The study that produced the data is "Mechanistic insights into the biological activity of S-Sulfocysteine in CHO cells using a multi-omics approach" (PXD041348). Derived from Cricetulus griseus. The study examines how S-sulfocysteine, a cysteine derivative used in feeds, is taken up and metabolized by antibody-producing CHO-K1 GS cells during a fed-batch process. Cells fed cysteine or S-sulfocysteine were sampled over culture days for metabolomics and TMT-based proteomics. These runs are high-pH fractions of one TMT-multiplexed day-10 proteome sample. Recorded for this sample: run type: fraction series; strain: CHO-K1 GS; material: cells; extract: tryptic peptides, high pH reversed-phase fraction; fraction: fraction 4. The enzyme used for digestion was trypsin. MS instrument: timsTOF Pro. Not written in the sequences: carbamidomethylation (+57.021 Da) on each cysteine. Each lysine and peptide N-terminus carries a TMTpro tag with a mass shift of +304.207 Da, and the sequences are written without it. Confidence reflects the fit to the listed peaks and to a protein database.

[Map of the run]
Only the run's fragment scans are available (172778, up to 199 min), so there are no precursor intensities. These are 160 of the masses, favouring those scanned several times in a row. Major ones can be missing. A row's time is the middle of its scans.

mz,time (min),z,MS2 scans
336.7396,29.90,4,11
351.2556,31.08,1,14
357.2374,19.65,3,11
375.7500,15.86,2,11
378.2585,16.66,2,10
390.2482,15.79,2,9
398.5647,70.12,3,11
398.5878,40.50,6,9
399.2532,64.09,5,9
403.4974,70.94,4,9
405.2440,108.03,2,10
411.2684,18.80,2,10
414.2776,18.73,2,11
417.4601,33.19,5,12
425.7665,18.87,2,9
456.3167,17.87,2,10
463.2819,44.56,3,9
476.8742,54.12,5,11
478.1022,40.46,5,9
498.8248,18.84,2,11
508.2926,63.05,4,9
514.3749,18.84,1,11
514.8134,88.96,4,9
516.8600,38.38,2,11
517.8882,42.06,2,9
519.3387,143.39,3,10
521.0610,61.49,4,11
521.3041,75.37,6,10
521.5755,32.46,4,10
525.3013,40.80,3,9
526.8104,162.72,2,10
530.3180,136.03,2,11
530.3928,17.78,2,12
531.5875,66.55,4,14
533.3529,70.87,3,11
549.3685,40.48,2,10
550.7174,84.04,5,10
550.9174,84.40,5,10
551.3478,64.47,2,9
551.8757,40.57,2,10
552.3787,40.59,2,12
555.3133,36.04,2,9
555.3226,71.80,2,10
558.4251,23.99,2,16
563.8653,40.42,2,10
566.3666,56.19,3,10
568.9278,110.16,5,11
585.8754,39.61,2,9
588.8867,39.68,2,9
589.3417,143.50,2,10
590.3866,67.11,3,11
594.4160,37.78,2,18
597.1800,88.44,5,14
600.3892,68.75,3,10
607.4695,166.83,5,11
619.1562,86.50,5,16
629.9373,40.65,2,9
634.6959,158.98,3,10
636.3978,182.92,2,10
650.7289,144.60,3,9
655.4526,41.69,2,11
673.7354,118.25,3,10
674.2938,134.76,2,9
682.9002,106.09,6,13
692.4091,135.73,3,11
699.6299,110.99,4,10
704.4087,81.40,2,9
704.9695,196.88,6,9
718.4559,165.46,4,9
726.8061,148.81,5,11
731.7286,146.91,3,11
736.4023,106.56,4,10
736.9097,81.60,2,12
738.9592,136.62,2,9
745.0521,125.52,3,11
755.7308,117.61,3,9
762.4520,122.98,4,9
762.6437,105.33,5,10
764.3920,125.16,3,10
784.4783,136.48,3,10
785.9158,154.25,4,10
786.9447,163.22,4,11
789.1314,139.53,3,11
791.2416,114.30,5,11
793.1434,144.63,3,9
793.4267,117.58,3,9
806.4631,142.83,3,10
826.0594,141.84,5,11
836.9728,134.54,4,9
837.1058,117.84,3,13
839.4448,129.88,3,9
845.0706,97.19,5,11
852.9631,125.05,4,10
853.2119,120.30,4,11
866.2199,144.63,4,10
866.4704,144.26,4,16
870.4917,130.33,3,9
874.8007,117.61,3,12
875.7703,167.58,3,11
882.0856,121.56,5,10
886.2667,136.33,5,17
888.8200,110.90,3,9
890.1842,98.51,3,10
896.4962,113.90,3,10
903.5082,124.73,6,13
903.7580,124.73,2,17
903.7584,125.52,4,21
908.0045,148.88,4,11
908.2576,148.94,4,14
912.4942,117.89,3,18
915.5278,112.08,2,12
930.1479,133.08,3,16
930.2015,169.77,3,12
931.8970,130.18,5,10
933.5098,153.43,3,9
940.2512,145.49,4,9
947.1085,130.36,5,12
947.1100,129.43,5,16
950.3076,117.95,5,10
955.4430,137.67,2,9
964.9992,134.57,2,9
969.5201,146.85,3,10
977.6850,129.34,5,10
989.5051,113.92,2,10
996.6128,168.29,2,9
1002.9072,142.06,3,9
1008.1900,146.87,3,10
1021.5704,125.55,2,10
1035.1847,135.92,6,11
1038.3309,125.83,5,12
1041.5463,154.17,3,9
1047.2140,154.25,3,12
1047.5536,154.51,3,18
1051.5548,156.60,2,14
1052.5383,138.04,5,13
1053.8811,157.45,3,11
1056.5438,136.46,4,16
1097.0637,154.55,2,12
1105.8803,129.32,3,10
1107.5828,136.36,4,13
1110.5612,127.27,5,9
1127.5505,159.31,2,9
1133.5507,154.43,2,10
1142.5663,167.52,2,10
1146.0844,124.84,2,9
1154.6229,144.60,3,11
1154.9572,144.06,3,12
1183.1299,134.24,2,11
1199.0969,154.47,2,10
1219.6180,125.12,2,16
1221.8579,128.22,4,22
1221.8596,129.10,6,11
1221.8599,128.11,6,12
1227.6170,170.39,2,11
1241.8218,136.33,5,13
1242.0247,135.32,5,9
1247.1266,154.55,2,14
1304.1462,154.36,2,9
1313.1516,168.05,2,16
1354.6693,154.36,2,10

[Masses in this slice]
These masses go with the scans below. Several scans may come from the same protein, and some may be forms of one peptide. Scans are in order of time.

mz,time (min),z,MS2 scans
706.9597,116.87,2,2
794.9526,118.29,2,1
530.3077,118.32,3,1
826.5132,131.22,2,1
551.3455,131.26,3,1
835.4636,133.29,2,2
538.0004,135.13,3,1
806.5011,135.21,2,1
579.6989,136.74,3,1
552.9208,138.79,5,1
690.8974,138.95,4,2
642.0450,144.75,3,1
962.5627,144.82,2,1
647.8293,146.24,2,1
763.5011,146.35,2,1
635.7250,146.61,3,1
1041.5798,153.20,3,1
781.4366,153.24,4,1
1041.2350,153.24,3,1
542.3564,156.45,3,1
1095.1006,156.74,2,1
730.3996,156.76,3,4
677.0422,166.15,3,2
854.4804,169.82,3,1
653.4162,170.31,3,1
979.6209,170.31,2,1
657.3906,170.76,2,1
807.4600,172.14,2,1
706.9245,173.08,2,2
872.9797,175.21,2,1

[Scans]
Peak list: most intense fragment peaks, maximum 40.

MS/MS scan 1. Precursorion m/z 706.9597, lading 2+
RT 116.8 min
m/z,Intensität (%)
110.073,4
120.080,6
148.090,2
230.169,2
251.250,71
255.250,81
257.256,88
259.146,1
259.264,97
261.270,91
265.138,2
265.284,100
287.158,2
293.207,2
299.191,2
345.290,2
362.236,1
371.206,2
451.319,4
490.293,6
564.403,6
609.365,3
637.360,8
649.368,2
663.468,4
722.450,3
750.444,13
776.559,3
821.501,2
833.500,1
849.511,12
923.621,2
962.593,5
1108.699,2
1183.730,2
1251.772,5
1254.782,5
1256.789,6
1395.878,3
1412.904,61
Rank 1: GQFLVLK, fairly high, 90%
Peak annotations: 120.080 Imm-F | 362.236 b_1 | 451.319 y_1 | 490.293 b_2 | 564.403 y_2 | 609.365 a_3 | 637.360 b_3 | 663.468 y_3 | 722.450 a_4 | 750.444 b_4 | 776.559 y_4 | 849.511 b_5 | 923.621 y_5 | 962.593 b_6 | 1412.904 p

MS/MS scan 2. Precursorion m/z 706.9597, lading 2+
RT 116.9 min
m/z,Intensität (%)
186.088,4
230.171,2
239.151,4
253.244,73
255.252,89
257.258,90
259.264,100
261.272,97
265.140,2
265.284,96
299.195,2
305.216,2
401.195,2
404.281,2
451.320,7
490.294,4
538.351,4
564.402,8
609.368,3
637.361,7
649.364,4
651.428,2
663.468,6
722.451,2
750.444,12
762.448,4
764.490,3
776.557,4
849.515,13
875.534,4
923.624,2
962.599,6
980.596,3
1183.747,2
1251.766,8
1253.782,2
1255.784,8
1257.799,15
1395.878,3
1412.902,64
Same precursor as scan 1 and at about the same time. The peaks in common include that scan's b_4, b_5, b_6, y_1, y_2, y_3, y_4 and y_5.
Rank 1: GQFLVLK, medium, 70%; something unlisted, very low, 30%
Peak annotations: 305.216 whole tag | 451.320 y_1 | 490.294 b_2 | 564.402 y_2 | 609.368 a_3 | 637.361 b_3 | 663.468 y_3 | 722.451 a_4 | 750.444 b_4 | 776.557 y_4 | 849.515 b_5 | 923.624 y_5 | 962.599 b_6 | 1412.902 p

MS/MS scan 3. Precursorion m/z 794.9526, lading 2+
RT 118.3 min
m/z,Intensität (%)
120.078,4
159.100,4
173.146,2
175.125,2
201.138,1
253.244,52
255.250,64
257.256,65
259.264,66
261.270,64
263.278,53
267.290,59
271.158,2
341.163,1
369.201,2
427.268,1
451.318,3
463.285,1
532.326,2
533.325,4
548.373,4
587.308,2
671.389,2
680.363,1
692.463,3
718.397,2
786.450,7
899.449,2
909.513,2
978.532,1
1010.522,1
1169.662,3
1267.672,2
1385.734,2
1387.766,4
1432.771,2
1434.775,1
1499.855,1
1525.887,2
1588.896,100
Rank 1: DLFGCLQK, fairly high, 90%
Peak annotations: 120.078 Imm-F | 451.318 y_1 | 533.325 b_2 | 692.463 y_3 | 909.513 y_5 | 1010.522 b_6 | 1169.662 y_7 | 1588.896 p

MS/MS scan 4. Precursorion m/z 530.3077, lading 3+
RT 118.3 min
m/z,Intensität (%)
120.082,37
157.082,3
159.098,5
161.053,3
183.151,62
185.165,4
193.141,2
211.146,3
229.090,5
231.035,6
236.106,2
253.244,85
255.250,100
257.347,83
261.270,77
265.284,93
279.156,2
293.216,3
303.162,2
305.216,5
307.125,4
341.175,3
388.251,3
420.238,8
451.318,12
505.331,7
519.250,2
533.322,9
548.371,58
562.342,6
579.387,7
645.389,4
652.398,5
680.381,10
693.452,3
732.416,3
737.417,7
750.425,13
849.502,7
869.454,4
Rank 1: DLFGCLQK, fairly high, 90%
Peak annotations: 120.082 Imm-F | 420.238 b_1 | 451.318 y_1 | 505.331 a_2 | 533.322 b_2 | 562.342 y_2-NH3 | 579.387 y_2 | 652.398 a_3 | 680.381 b_3 | 737.417 b_4

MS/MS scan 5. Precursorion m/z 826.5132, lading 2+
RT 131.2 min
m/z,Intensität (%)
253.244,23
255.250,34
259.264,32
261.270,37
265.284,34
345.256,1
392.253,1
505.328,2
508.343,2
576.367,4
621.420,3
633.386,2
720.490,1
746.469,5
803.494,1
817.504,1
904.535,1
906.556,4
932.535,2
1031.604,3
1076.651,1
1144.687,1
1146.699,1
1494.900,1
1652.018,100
Rank 1: SLAGIGEVLGK, fairly high, 90%
Peak annotations: 392.253 b_1 | 505.328 b_2 | 508.343 y_2 | 576.367 b_3 | 621.420 y_3 | 633.386 b_4 | 720.490 y_4 | 746.469 b_5 | 803.494 b_6 | 817.504 p-H2O++ | 904.535 a_7 | 906.556 y_6 | 932.535 b_7 | 1031.604 b_8 | 1076.651 y_8 | 1144.687 b_9 | 1652.018 p

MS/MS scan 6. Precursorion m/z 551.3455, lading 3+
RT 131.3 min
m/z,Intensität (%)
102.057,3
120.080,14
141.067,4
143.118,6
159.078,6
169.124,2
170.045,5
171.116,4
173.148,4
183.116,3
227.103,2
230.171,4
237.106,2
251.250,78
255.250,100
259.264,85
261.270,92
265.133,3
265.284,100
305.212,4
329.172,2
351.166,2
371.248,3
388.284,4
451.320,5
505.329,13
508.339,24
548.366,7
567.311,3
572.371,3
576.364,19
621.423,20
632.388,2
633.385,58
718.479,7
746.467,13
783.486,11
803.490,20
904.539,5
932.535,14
Same neutral mass as scan 5, in a different charge state and at about the same time. Shared peaks include that scan's b_2, b_3, b_4, b_5, b_6, b_7, y_2 and y_3.
Rank 1: SLAGIGEVLGK, high, 99%
Peak annotations: 305.212 whole tag | 451.320 y_1 | 505.329 b_2 | 508.339 y_2 | 548.366 a_3 | 576.364 b_3 | 621.423 y_3 | 633.385 b_4 | 718.479 a_5 | 746.467 b_5 | 803.490 b_6 | 904.539 a_7 | 932.535 b_7

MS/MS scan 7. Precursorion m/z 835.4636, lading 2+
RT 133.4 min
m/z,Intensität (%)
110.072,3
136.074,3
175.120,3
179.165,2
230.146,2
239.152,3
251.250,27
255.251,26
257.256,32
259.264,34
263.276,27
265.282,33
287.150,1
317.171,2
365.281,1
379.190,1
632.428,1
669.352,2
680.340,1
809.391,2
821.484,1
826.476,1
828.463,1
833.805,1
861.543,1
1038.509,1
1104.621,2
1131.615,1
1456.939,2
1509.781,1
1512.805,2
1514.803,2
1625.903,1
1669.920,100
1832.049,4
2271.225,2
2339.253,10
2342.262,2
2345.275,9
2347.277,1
Rank 1: TLLTQENPFFR, fairly high, 90%
Peak annotations: 175.120 y_1 | 632.428 b_3 | 680.340 y_5 | 809.391 y_6 | 826.476 p-H2O++ | 861.543 b_5 | 1038.509 y_8 | 1104.621 b_7 | 1669.920 p

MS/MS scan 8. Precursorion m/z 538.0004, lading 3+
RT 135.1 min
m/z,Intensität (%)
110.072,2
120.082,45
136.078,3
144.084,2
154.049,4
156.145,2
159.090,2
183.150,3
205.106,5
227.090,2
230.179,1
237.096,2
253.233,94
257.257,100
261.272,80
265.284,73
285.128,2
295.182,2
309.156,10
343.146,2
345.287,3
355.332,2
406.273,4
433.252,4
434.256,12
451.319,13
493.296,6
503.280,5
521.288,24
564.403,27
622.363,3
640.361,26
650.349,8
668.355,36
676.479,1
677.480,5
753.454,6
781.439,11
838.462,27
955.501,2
Rank 1: ESFLGPILK, high, 99%
Peak annotations: 120.082 Imm-F | 434.256 b_1 | 451.319 y_1 | 493.296 a_2 | 503.280 b_2-H2O | 521.288 b_2 | 564.403 y_2 | 640.361 a_3 | 650.349 b_3-H2O | 668.355 b_3 | 677.480 y_3 | 781.439 b_4 | 838.462 b_5

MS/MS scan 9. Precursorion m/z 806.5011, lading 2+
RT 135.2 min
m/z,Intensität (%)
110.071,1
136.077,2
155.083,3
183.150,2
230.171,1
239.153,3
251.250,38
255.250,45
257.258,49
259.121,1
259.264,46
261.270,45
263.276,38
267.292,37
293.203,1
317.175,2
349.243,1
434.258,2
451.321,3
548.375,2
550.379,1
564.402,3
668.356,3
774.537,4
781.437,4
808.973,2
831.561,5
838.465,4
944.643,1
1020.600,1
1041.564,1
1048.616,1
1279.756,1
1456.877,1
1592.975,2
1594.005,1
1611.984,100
The same neutral mass as scan 8, in a different charge state and at about the same time. The peaks in common include that scan's b_1, b_3, b_4, b_5, y_1 and y_2.
Rank 1: ESFLGPILK, fairly high, 90%
Peak annotations: 434.258 b_1 | 451.321 y_1 | 564.402 y_2 | 668.356 b_3 | 774.537 y_4 | 781.437 b_4 | 831.561 y_5 | 838.465 b_5 | 944.643 y_6 | 1020.600 a_7 | 1048.616 b_7 | 1611.984 p

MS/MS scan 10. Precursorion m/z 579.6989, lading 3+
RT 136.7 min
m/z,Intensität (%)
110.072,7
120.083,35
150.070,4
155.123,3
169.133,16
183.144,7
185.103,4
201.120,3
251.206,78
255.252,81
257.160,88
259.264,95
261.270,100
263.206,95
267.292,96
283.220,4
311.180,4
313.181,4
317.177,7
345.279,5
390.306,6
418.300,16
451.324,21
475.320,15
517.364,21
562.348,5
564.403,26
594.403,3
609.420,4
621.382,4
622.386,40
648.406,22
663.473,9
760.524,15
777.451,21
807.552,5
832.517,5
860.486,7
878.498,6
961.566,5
Rank 1: IVMETVPVLK, high, 99%
Peak annotations: 390.306 a_1 | 418.300 b_1 | 451.324 y_1 | 517.364 b_2 | 564.403 y_2 | 648.406 b_3 | 663.473 y_3 | 760.524 y_4 | 777.451 b_4 | 860.486 b_5-H2O | 878.498 b_5

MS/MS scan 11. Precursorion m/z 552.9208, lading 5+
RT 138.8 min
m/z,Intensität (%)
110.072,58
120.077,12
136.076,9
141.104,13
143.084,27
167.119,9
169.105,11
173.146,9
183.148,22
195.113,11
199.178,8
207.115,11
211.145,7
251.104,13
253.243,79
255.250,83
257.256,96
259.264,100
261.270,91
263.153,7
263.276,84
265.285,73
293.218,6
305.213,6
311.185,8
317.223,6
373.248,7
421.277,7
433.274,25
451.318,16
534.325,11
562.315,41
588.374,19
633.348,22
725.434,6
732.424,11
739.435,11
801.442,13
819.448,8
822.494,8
Rank 1: QEAVSMIPPLLLNVEPHHK, high, 99%
Peak annotations: 110.072 Imm-H | 305.213 whole tag | 421.277 internal IPPL | 433.274 b_1 | 451.318 y_1 | 534.325 y_11+++ | 562.315 b_2 | 588.374 y_2 | 633.348 b_3 | 725.434 y_3 | 732.424 b_4 | 801.442 b_5-H2O | 819.448 b_5 | 822.494 y_4

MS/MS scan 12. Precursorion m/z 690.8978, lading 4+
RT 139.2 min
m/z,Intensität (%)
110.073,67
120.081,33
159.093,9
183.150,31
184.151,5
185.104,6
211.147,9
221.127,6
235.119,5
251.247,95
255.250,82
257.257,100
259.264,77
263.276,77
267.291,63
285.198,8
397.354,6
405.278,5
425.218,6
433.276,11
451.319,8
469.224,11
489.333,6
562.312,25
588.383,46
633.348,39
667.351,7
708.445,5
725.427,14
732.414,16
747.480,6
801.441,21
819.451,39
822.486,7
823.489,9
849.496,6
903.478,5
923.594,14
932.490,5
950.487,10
Same neutral mass as scan 11, in a different charge state and at about the same time. Shared peaks include scan 11's b_2, b_3, b_4, b_5, y_1, y_2, y_3 and y_4.
Rank 1: QEAVSMIPPLLLNVEPHHK, high, 99%
Peak annotations: 110.073 Imm-H | 405.278 a_1 | 433.276 b_1 | 451.319 y_1 | 562.312 b_2 | 588.383 y_2 | 633.348 b_3 | 725.427 y_3 | 732.414 b_4 | 801.441 b_5-H2O | 819.451 b_5 | 822.486 y_4 | 849.496 y_12++ | 932.490 b_6-H2O | 950.487 b_6

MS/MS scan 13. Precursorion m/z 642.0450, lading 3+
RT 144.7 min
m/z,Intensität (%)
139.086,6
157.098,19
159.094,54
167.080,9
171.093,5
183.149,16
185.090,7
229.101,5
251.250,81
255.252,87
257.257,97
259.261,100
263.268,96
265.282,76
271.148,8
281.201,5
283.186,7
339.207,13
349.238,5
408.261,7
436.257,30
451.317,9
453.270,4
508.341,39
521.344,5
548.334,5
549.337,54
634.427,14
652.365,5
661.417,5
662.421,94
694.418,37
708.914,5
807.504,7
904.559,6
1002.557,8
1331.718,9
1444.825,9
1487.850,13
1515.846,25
Rank 1: MLLPSSSPLWGK, high, 99%
Peak annotations: 159.094 Imm-W | 408.261 a_1 | 436.257 b_1 | 451.317 y_1 | 508.341 y_2 | 521.344 a_2 | 549.337 b_2 | 634.427 a_3 | 662.421 b_3 | 694.418 y_3 | 807.504 y_4 | 904.559 y_5 | 1002.557 b_7-H2O

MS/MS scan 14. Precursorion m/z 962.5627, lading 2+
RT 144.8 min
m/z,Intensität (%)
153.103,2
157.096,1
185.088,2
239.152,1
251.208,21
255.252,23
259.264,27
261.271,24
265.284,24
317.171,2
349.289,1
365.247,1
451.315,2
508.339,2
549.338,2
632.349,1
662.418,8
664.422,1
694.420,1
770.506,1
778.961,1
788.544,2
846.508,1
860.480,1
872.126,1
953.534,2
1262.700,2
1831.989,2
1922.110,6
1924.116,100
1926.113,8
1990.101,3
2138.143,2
The same neutral mass as scan 13, in a different charge state and at about the same time. Recurring here: scan 13's b_2, b_3, y_1, y_2 and y_3.
Rank 1: MLLPSSSPLWGK, fairly high, 90%
Peak annotations: 451.315 y_1 | 508.339 y_2 | 549.338 b_2 | 662.418 b_3 | 694.420 y_3 | 846.508 b_5 | 1262.700 y_9 | 1924.116 p

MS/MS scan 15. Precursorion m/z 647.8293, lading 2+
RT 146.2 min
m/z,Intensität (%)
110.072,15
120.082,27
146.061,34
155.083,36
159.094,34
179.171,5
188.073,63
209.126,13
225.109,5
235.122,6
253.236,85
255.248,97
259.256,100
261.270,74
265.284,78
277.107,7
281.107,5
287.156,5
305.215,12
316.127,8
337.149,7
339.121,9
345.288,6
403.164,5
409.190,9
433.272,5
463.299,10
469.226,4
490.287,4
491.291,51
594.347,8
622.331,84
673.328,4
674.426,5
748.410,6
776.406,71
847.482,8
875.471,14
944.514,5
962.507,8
Rank 1: WMPGVSQW, high, 99%
Peak annotations: 305.215 whole tag | 316.127 y_2-NH3 | 403.164 y_3-NH3 | 463.299 a_1 | 491.291 b_1 | 622.331 b_2 | 673.328 y_6 | 748.410 a_4 | 776.406 b_4 | 847.482 a_5 | 875.471 b_5 | 962.507 b_6

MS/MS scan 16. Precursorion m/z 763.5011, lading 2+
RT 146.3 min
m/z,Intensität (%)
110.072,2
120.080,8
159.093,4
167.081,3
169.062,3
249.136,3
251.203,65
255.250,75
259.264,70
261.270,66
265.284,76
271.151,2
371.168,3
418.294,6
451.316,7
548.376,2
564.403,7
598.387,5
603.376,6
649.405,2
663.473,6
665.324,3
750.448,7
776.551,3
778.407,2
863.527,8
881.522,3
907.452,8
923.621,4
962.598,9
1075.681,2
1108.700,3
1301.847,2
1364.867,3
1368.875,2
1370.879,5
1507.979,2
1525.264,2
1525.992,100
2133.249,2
Relative to scan 1, the neutral mass is about 113.08 Da heavier. Recurring here: that scan's y_1, y_2, y_3, y_4 and y_5. Shifted by that mass: that scan's b_2 to 603.376 (b_3 here), b_3 to 750.448 (b_4 here), b_4 to 863.527 (b_5 here), b_5 to 962.598 (b_6 here), b_6 to 1075.681 (b_7 here).
Rank 1: LGQFLVLK, fairly high, 90%
Peak annotations: 120.080 Imm-F | 418.294 b_1 | 451.316 y_1 | 564.403 y_2 | 603.376 b_3 | 663.473 y_3 | 750.448 b_4 | 776.551 y_4 | 863.527 b_5 | 923.621 y_5 | 962.598 b_6 | 1075.681 b_7 | 1108.700 y_7 | 1525.992 p

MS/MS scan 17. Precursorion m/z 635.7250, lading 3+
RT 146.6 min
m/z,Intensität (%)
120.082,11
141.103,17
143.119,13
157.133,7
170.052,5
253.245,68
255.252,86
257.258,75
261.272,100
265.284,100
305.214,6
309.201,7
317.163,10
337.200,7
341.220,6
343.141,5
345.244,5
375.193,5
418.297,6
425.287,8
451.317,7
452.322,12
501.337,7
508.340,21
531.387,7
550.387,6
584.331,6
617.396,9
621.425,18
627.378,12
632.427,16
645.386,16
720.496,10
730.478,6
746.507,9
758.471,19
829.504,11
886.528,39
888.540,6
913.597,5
Against scan 6, the neutral mass is about 253.14 Da heavier. Recurring here: scan 6's y_1, y_2 and y_3. Moved by the same mass: that scan's b_2 to 758.471 (b_5 here), b_3 to 829.504 (b_6 here), b_4 to 886.528 (b_7 here).
Rank 1: PVGSLAGIGEVLGK, high, 99%
Peak annotations: 305.214 whole tag | 451.317 y_1 | 501.337 b_2 | 508.340 y_2 | 617.396 a_4 | 621.425 y_3 | 627.378 b_4-H2O | 645.386 b_4 | 720.496 y_4 | 730.478 a_5 | 758.471 b_5 | 829.504 b_6 | 886.528 b_7 | 888.540 y_6-H2O

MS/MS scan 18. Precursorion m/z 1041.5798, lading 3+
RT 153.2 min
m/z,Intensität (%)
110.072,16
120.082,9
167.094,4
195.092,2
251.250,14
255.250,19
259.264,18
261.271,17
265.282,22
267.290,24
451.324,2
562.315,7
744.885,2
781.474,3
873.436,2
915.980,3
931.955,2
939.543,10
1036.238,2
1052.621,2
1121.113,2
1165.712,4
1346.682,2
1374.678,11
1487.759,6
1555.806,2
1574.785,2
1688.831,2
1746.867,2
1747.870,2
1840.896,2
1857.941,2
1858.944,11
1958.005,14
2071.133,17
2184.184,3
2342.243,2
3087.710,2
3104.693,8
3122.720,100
Rank 1: AADPTFAMGHAISNGLVLIGTGSSVK, high, 99%
Peak annotations: 110.072 Imm-H | 120.082 Imm-F | 451.324 y_1 | 562.315 b_3 | 781.474 y_5 | 873.436 b_15++ | 939.543 y_7 | 1052.621 y_8 | 1121.113 b_20++ | 1165.712 y_9 | 1346.682 a_11 | 1374.678 b_11 | 1487.759 b_12 | 1574.785 b_13 | 1688.831 b_14 | 1858.944 b_16 | 1958.005 b_17 | 2071.133 b_18 | 2184.184 b_19 | 2342.243 b_21 | 3122.720 p

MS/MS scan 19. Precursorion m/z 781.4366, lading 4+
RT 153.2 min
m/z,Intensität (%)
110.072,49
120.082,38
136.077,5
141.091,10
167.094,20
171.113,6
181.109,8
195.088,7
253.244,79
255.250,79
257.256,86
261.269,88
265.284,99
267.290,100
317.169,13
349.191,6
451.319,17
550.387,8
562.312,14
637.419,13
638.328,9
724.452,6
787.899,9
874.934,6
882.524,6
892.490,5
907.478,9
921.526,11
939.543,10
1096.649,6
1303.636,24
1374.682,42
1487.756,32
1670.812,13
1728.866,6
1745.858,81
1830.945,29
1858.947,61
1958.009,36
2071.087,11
The same neutral mass as scan 18, at another charge and at about the same time. Shared peaks include that scan's b_3, b_11, b_12, b_16, b_17, y_1 and y_7.
Rank 1: AADPTFAMGHAISNGLVLIGTGSSVK, high, 99%
Peak annotations: 110.072 Imm-H | 120.082 Imm-F | 167.094 internal GH-CO | 171.113 internal GL | 195.088 internal GH | 451.319 y_1 | 550.387 y_2 | 562.312 b_3 | 637.419 y_3 | 724.452 y_4 | 787.899 b_13++ | 882.524 y_6 | 907.478 b_6 | 921.526 y_7-H2O | 939.543 y_7 | 1303.636 b_10 | 1374.682 b_11 | 1487.756 b_12 | 1670.812 b_14-H2O | 1745.858 b_15 | 1830.945 a_16 | 1858.947 b_16 | 1958.009 b_17 | 2071.087 b_18

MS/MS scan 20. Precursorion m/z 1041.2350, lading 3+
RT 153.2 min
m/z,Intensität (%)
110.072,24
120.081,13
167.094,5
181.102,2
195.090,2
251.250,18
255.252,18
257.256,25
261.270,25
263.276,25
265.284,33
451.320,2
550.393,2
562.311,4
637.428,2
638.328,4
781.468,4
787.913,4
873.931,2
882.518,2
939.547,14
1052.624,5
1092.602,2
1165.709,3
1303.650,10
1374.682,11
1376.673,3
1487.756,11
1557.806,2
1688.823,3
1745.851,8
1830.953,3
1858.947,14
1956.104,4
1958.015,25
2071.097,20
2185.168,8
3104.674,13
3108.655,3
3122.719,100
Rank 1: AADPTFAM[+15.9949]GHAISN[-17.0265]GLVLIGTGSSVK, very low, 30%; something unlisted, medium, 70%
Peak annotations: 110.072 Imm-H | 120.081 Imm-F | 451.320 y_1 | 550.393 y_2 | 562.311 b_3 | 637.428 y_3 | 781.468 y_5 | 882.518 y_6 | 939.547 y_7 | 1052.624 y_8 | 1165.709 y_9

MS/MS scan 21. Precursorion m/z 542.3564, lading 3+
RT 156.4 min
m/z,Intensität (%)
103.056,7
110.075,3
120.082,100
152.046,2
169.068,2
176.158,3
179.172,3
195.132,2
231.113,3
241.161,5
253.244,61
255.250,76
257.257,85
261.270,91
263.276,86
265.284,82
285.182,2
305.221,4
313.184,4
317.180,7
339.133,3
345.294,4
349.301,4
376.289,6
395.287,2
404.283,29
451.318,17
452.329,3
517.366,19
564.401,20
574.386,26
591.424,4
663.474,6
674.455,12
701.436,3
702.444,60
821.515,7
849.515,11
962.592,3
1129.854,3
Against scan 16, this peptide measures about 99.06 Da heavier. The peaks in common include scan 16's y_1, y_2 and y_3. Moved by the same mass: scan 16's b_1 to 517.366 (b_2 here), b_3 to 702.444 (b_4 here), b_4 to 849.515 (b_5 here), b_5 to 962.592 (b_6 here).
Rank 1: VLGQFLVLK, high, 99%
Peak annotations: 120.082 Imm-F | 376.289 a_1 | 404.283 b_1 | 451.318 y_1 | 517.366 b_2 | 564.401 y_2 | 574.386 b_3 | 663.474 y_3 | 702.444 b_4 | 821.515 a_5 | 849.515 b_5 | 962.592 b_6

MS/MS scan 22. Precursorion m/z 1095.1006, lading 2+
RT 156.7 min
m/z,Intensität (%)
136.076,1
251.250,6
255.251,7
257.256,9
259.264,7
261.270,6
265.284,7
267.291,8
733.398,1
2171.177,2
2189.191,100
Rank 1: LAQEGIYTLYPFINSR, low, 60%; something unlisted, low, 40%
Peak annotations: 136.076 Imm-Y | 733.398 y_6 | 2189.191 p

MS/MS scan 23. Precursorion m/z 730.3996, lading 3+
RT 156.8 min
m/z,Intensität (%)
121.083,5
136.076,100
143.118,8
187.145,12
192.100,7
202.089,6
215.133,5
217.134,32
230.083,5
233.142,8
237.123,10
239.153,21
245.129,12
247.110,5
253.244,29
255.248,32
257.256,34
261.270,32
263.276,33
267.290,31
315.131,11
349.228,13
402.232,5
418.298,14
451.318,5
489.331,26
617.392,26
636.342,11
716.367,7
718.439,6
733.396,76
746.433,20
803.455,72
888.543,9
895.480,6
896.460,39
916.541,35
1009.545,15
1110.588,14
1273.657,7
Rank 1: LAQEGIYTLYPFINSR, high, 99%
Peak annotations: 136.076 Imm-Y | 217.134 internal PF-CO | 245.129 internal PF | 315.131 internal QEG | 418.298 b_1 | 489.331 b_2 | 617.392 b_3 | 636.342 y_5 | 716.367 y_6-NH3 | 718.439 a_4 | 733.396 y_6 | 746.433 b_4 | 803.455 b_5 | 888.543 a_6 | 896.460 y_7 | 916.541 b_6 | 1009.545 y_8 | 1110.588 y_9 | 1273.657 y_10

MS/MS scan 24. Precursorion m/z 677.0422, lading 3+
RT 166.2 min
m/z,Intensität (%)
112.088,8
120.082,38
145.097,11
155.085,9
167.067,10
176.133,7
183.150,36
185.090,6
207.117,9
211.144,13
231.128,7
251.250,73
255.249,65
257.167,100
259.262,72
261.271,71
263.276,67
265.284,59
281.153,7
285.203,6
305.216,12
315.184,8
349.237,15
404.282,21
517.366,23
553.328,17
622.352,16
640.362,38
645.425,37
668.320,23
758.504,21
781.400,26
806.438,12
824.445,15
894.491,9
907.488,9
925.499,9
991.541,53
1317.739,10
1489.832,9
Rank 1: FTSPSTLPLISFMQR, high, 99%
Peak annotations: 112.088 Imm-R-NH3 | 120.082 Imm-F | 305.216 whole tag | 553.328 b_2 | 622.352 b_3-H2O | 640.362 b_3 | 668.320 y_5 | 781.400 y_6 | 806.438 b_5-H2O | 824.445 b_5 | 894.491 y_7 | 907.488 b_6-H2O | 925.499 b_6 | 991.541 y_8

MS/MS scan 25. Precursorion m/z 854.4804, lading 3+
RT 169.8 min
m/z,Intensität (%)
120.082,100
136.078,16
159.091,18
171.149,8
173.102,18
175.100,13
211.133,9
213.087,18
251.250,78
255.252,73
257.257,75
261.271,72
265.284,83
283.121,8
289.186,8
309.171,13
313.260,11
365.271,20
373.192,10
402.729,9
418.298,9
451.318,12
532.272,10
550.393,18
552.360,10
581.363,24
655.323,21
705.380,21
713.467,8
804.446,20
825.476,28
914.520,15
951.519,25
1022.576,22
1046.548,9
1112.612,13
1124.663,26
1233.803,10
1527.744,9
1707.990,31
Rank 1: IYPFWTPDIPLNSYVK, high, 99%
Peak annotations: 120.082 Imm-F | 136.078 Imm-Y | 159.091 Imm-W | 418.298 b_1 | 451.318 y_1 | 550.393 y_2 | 581.363 b_2 | 825.476 b_4 | 914.520 y_5 | 1112.612 b_6 | 1124.663 y_7

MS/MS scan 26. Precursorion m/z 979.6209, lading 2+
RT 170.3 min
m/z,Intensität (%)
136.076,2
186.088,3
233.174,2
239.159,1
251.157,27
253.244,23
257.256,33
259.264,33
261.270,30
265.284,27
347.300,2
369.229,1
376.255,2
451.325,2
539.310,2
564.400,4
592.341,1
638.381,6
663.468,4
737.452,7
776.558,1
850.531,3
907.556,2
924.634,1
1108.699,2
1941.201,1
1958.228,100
Against scan 21, this peptide measures about 333.18 Da heavier. The peaks in common include that scan's y_1, y_2 and y_3. Shifted by that mass: that scan's b_1 to 737.452 (b_4 here), b_2 to 850.531 (b_5 here), b_3 to 907.556 (b_6 here).
Rank 1: AYVVLGQFLVLK, fairly high, 90%
Peak annotations: 136.076 Imm-Y | 376.255 b_1 | 451.325 y_1 | 539.310 b_2 | 564.400 y_2 | 638.381 b_3 | 663.468 y_3 | 737.452 b_4 | 776.558 y_4 | 850.531 b_5 | 907.556 b_6 | 1108.699 y_7 | 1958.228 p

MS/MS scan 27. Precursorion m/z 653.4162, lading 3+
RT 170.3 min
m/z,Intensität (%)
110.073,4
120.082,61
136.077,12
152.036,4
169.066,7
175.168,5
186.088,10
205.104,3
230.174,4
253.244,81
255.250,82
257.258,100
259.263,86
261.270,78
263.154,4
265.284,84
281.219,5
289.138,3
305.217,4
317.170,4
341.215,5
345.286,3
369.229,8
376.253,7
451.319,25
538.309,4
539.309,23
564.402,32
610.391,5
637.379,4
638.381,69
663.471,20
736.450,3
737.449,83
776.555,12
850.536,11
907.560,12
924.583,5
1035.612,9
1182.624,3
The same neutral mass as scan 26, in a different charge state and at about the same time. Recurring here: scan 26's b_3, b_4, b_5, b_6, y_1, y_2, y_3 and y_4.
Rank 1: AYVVLGQFLVLK, high, 99%
Peak annotations: 120.082 Imm-F | 136.077 Imm-Y | 376.253 b_1 | 451.319 y_1 | 539.309 b_2 | 564.402 y_2 | 610.391 a_3 | 638.381 b_3 | 663.471 y_3 | 737.449 b_4 | 776.555 y_4 | 850.536 b_5 | 907.560 b_6 | 1035.612 b_7

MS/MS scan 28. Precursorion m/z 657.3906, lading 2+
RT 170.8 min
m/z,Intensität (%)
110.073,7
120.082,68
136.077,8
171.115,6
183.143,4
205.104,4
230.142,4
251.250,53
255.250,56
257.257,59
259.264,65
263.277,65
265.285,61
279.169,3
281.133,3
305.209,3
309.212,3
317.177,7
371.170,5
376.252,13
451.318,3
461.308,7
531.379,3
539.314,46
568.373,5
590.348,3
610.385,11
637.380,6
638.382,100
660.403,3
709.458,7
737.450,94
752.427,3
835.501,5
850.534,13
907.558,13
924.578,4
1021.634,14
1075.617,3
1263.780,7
Against scan 27, the neutral mass is about 644.46 Da lighter. Recurring here: that scan's b_1, b_2, b_3, b_4, b_5 and b_6.
Rank 1: AYVVLGQFL, high, 99%
Peak annotations: 120.082 Imm-F | 136.077 Imm-Y | 279.169 y_2 | 376.252 b_1 | 539.314 b_2 | 610.385 a_3 | 638.382 b_3 | 709.458 a_4 | 737.450 b_4 | 850.534 b_5 | 907.558 b_6

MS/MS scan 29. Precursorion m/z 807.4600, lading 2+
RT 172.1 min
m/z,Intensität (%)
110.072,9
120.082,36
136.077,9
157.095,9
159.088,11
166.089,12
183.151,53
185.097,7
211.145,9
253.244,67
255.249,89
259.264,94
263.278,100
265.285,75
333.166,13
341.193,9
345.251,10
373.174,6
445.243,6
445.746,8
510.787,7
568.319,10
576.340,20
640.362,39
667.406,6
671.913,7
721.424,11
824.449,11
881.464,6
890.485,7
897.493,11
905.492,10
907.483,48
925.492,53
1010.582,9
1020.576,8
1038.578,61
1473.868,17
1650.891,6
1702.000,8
Against scan 24, this peptide measures about 415.20 Da lighter. The peaks in common include scan 24's b_3, b_5 and b_6. Moved by the same mass: that scan's y_8 to 576.340 (y_5 here).
Rank 1: FTSPSTLPLISF, medium, 80%; something unlisted, very low, 20%
Peak annotations: 120.082 Imm-F | 166.089 y_1 | 373.174 internal TSPS | 576.340 y_5 | 640.362 b_3 | 824.449 b_5 | 907.483 b_6-H2O | 925.492 b_6 | 1010.582 a_7 | 1020.576 b_7-H2O | 1038.578 b_7

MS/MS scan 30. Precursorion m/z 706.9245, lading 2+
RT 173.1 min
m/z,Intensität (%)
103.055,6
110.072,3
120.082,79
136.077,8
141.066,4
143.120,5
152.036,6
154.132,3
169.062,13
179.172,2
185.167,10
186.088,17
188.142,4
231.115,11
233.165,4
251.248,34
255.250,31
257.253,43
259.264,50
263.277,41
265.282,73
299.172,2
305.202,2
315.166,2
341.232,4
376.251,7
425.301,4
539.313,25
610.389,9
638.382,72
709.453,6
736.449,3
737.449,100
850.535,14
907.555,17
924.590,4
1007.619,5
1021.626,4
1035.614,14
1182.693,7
Against scan 28, this peptide measures about 99.07 Da heavier. Shared peaks include scan 28's b_1, b_2, b_3, b_4, b_5 and b_6.
Rank 1: AYVVLGQFLV, high, 99%
Peak annotations: 120.082 Imm-F | 136.077 Imm-Y | 186.088 internal GQ | 299.172 internal LGQ | 376.251 b_1 | 539.313 b_2 | 610.389 a_3 | 638.382 b_3 | 709.453 a_4 | 737.449 b_4 | 850.535 b_5 | 907.555 b_6 | 1007.619 a_7 | 1035.614 b_7

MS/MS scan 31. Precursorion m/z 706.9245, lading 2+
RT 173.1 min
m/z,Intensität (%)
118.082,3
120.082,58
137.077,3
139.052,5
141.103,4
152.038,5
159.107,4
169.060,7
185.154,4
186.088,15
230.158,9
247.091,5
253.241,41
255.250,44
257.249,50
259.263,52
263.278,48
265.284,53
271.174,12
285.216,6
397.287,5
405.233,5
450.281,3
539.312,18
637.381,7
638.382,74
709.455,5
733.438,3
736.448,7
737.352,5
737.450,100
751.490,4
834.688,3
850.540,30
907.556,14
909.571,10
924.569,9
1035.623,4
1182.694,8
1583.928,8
The same precursor as scan 30 and at about the same time. Shared peaks include that scan's b_2, b_3, b_4, b_5, b_6 and b_7.
Rank 1: AYVVLGQFLV, high, 99%
Peak annotations: 120.082 Imm-F | 186.088 internal GQ | 539.312 b_2 | 638.382 b_3 | 709.455 a_4 | 737.450 b_4 | 850.540 b_5 | 907.556 b_6 | 1035.623 b_7 | 1182.694 b_8

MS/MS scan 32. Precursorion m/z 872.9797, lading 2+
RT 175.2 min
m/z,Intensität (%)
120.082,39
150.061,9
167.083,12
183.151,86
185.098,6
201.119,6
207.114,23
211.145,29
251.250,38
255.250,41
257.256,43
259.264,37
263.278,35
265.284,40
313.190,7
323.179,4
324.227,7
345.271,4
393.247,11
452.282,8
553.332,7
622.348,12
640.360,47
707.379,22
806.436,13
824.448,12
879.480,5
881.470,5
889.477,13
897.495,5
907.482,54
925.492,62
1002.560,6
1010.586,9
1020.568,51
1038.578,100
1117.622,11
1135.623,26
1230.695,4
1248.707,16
Compared with scan 24, the neutral mass is about 284.16 Da lighter. Shared peaks include scan 24's b_2, b_3, b_5 and b_6. Shifted by that mass: scan 24's y_8 to 707.379 (y_6 here).
Rank 1: FTSPSTLPLISFM, high, 99%
Peak annotations: 120.082 Imm-F | 150.061 y_1 | 183.151 internal LP-CO | 211.145 internal LP | 324.227 internal LPL | 452.282 b_1 | 553.332 b_2 | 622.348 b_3-H2O | 640.360 b_3 | 707.379 y_6 | 806.436 b_5-H2O | 824.448 b_5 | 897.495 a_6 | 907.482 b_6-H2O | 925.492 b_6 | 1010.586 a_7 | 1020.568 b_7-H2O | 1038.578 b_7 | 1117.622 b_8-H2O | 1135.623 b_8 | 1230.695 b_9-H2O | 1248.707 b_9

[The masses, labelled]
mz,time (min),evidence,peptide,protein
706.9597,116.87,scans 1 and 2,GQFLVLK,Banf1
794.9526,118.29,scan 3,DLFGCLQK,Noc2l
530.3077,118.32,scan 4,DLFGCLQK,Noc2l
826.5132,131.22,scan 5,SLAGIGEVLGK,Banf1
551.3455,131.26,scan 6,SLAGIGEVLGK,Banf1
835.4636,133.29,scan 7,TLLTQENPFFR,Nsun2
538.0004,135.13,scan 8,ESFLGPILK,Noc2l
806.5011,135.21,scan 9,ESFLGPILK,Noc2l
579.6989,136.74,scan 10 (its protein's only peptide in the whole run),IVMETVPVLK,NF-kappa-B essential modulator (A0A061HX16) (rests on one peptide)
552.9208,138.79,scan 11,QEAVSMIPPLLLNVEPHHK,Nsun2
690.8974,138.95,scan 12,QEAVSMIPPLLLNVEPHHK,Nsun2
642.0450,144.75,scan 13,MLLPSSSPLWGK,Noc2l
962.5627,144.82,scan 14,MLLPSSSPLWGK,Noc2l
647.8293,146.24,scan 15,WMPGVSQW,Nsun2
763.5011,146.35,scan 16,LGQFLVLK,Banf1
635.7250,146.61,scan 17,PVGSLAGIGEVLGK,Banf1
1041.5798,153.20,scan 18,AADPTFAMGHAISNGLVLIGTGSSVK,Ttc38
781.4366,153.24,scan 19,AADPTFAMGHAISNGLVLIGTGSSVK,Ttc38
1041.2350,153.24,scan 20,AADPTFAM[+15.9949]GHAISN[-17.0265]GLVLIGTGSSVK (only a guess),"Ttc38, if the peptide is right"
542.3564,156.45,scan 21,VLGQFLVLK,Banf1
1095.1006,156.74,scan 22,LAQEGIYTLYPFINSR (uncertain),"Nsun2, if the peptide is right"
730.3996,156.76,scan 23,LAQEGIYTLYPFINSR,Nsun2
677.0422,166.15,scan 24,FTSPSTLPLISFMQR,Noc2l
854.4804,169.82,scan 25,IYPFWTPDIPLNSYVK,Ttc38
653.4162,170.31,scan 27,AYVVLGQFLVLK,Banf1
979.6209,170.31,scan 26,AYVVLGQFLVLK,Banf1
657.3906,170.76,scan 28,AYVVLGQFL,Banf1
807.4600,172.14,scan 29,FTSPSTLPLISF (uncertain),"Noc2l, if the peptide is right"
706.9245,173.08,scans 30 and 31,AYVVLGQFLV,Banf1
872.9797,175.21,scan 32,FTSPSTLPLISFM,Noc2l

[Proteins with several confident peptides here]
- Scans 1, 5, 6, 16, 17, 21, 26, 27, 28, 30 and 31: 8 peptides of Barrier-to-autointegration factor (Banf1, G3I2F5). These scans cover residues 19-32 and 42-53 of its 89 residues. Scan 2 may belong here too.
- Scans 3, 4, 8, 9, 13, 14, 24 and 32: 5 peptides of NOC2 like nucleolar associated transcriptional repressor (Noc2l, G3IJ36). These scans cover residues 215-222, 235-246, 327-335 and 347-361 of its 748 residues. Scan 29 may belong here too.
- Scans 7, 11, 12, 15 and 23: 4 peptides of tRNA (cytosine(34)-C(5))-methyltransferase (Nsun2, A0A8C2LF44). These scans cover residues 159-177, 355-362, 599-614 and 625-635 of its 754 residues. Scan 22 may belong here too.
- Scans 18, 19 and 25: 2 peptides of Tetratricopeptide repeat protein 38 (Ttc38, G3IF71). These scans cover residues 55-80 and 164-179 of its 465 residues. Scan 20 may belong here too.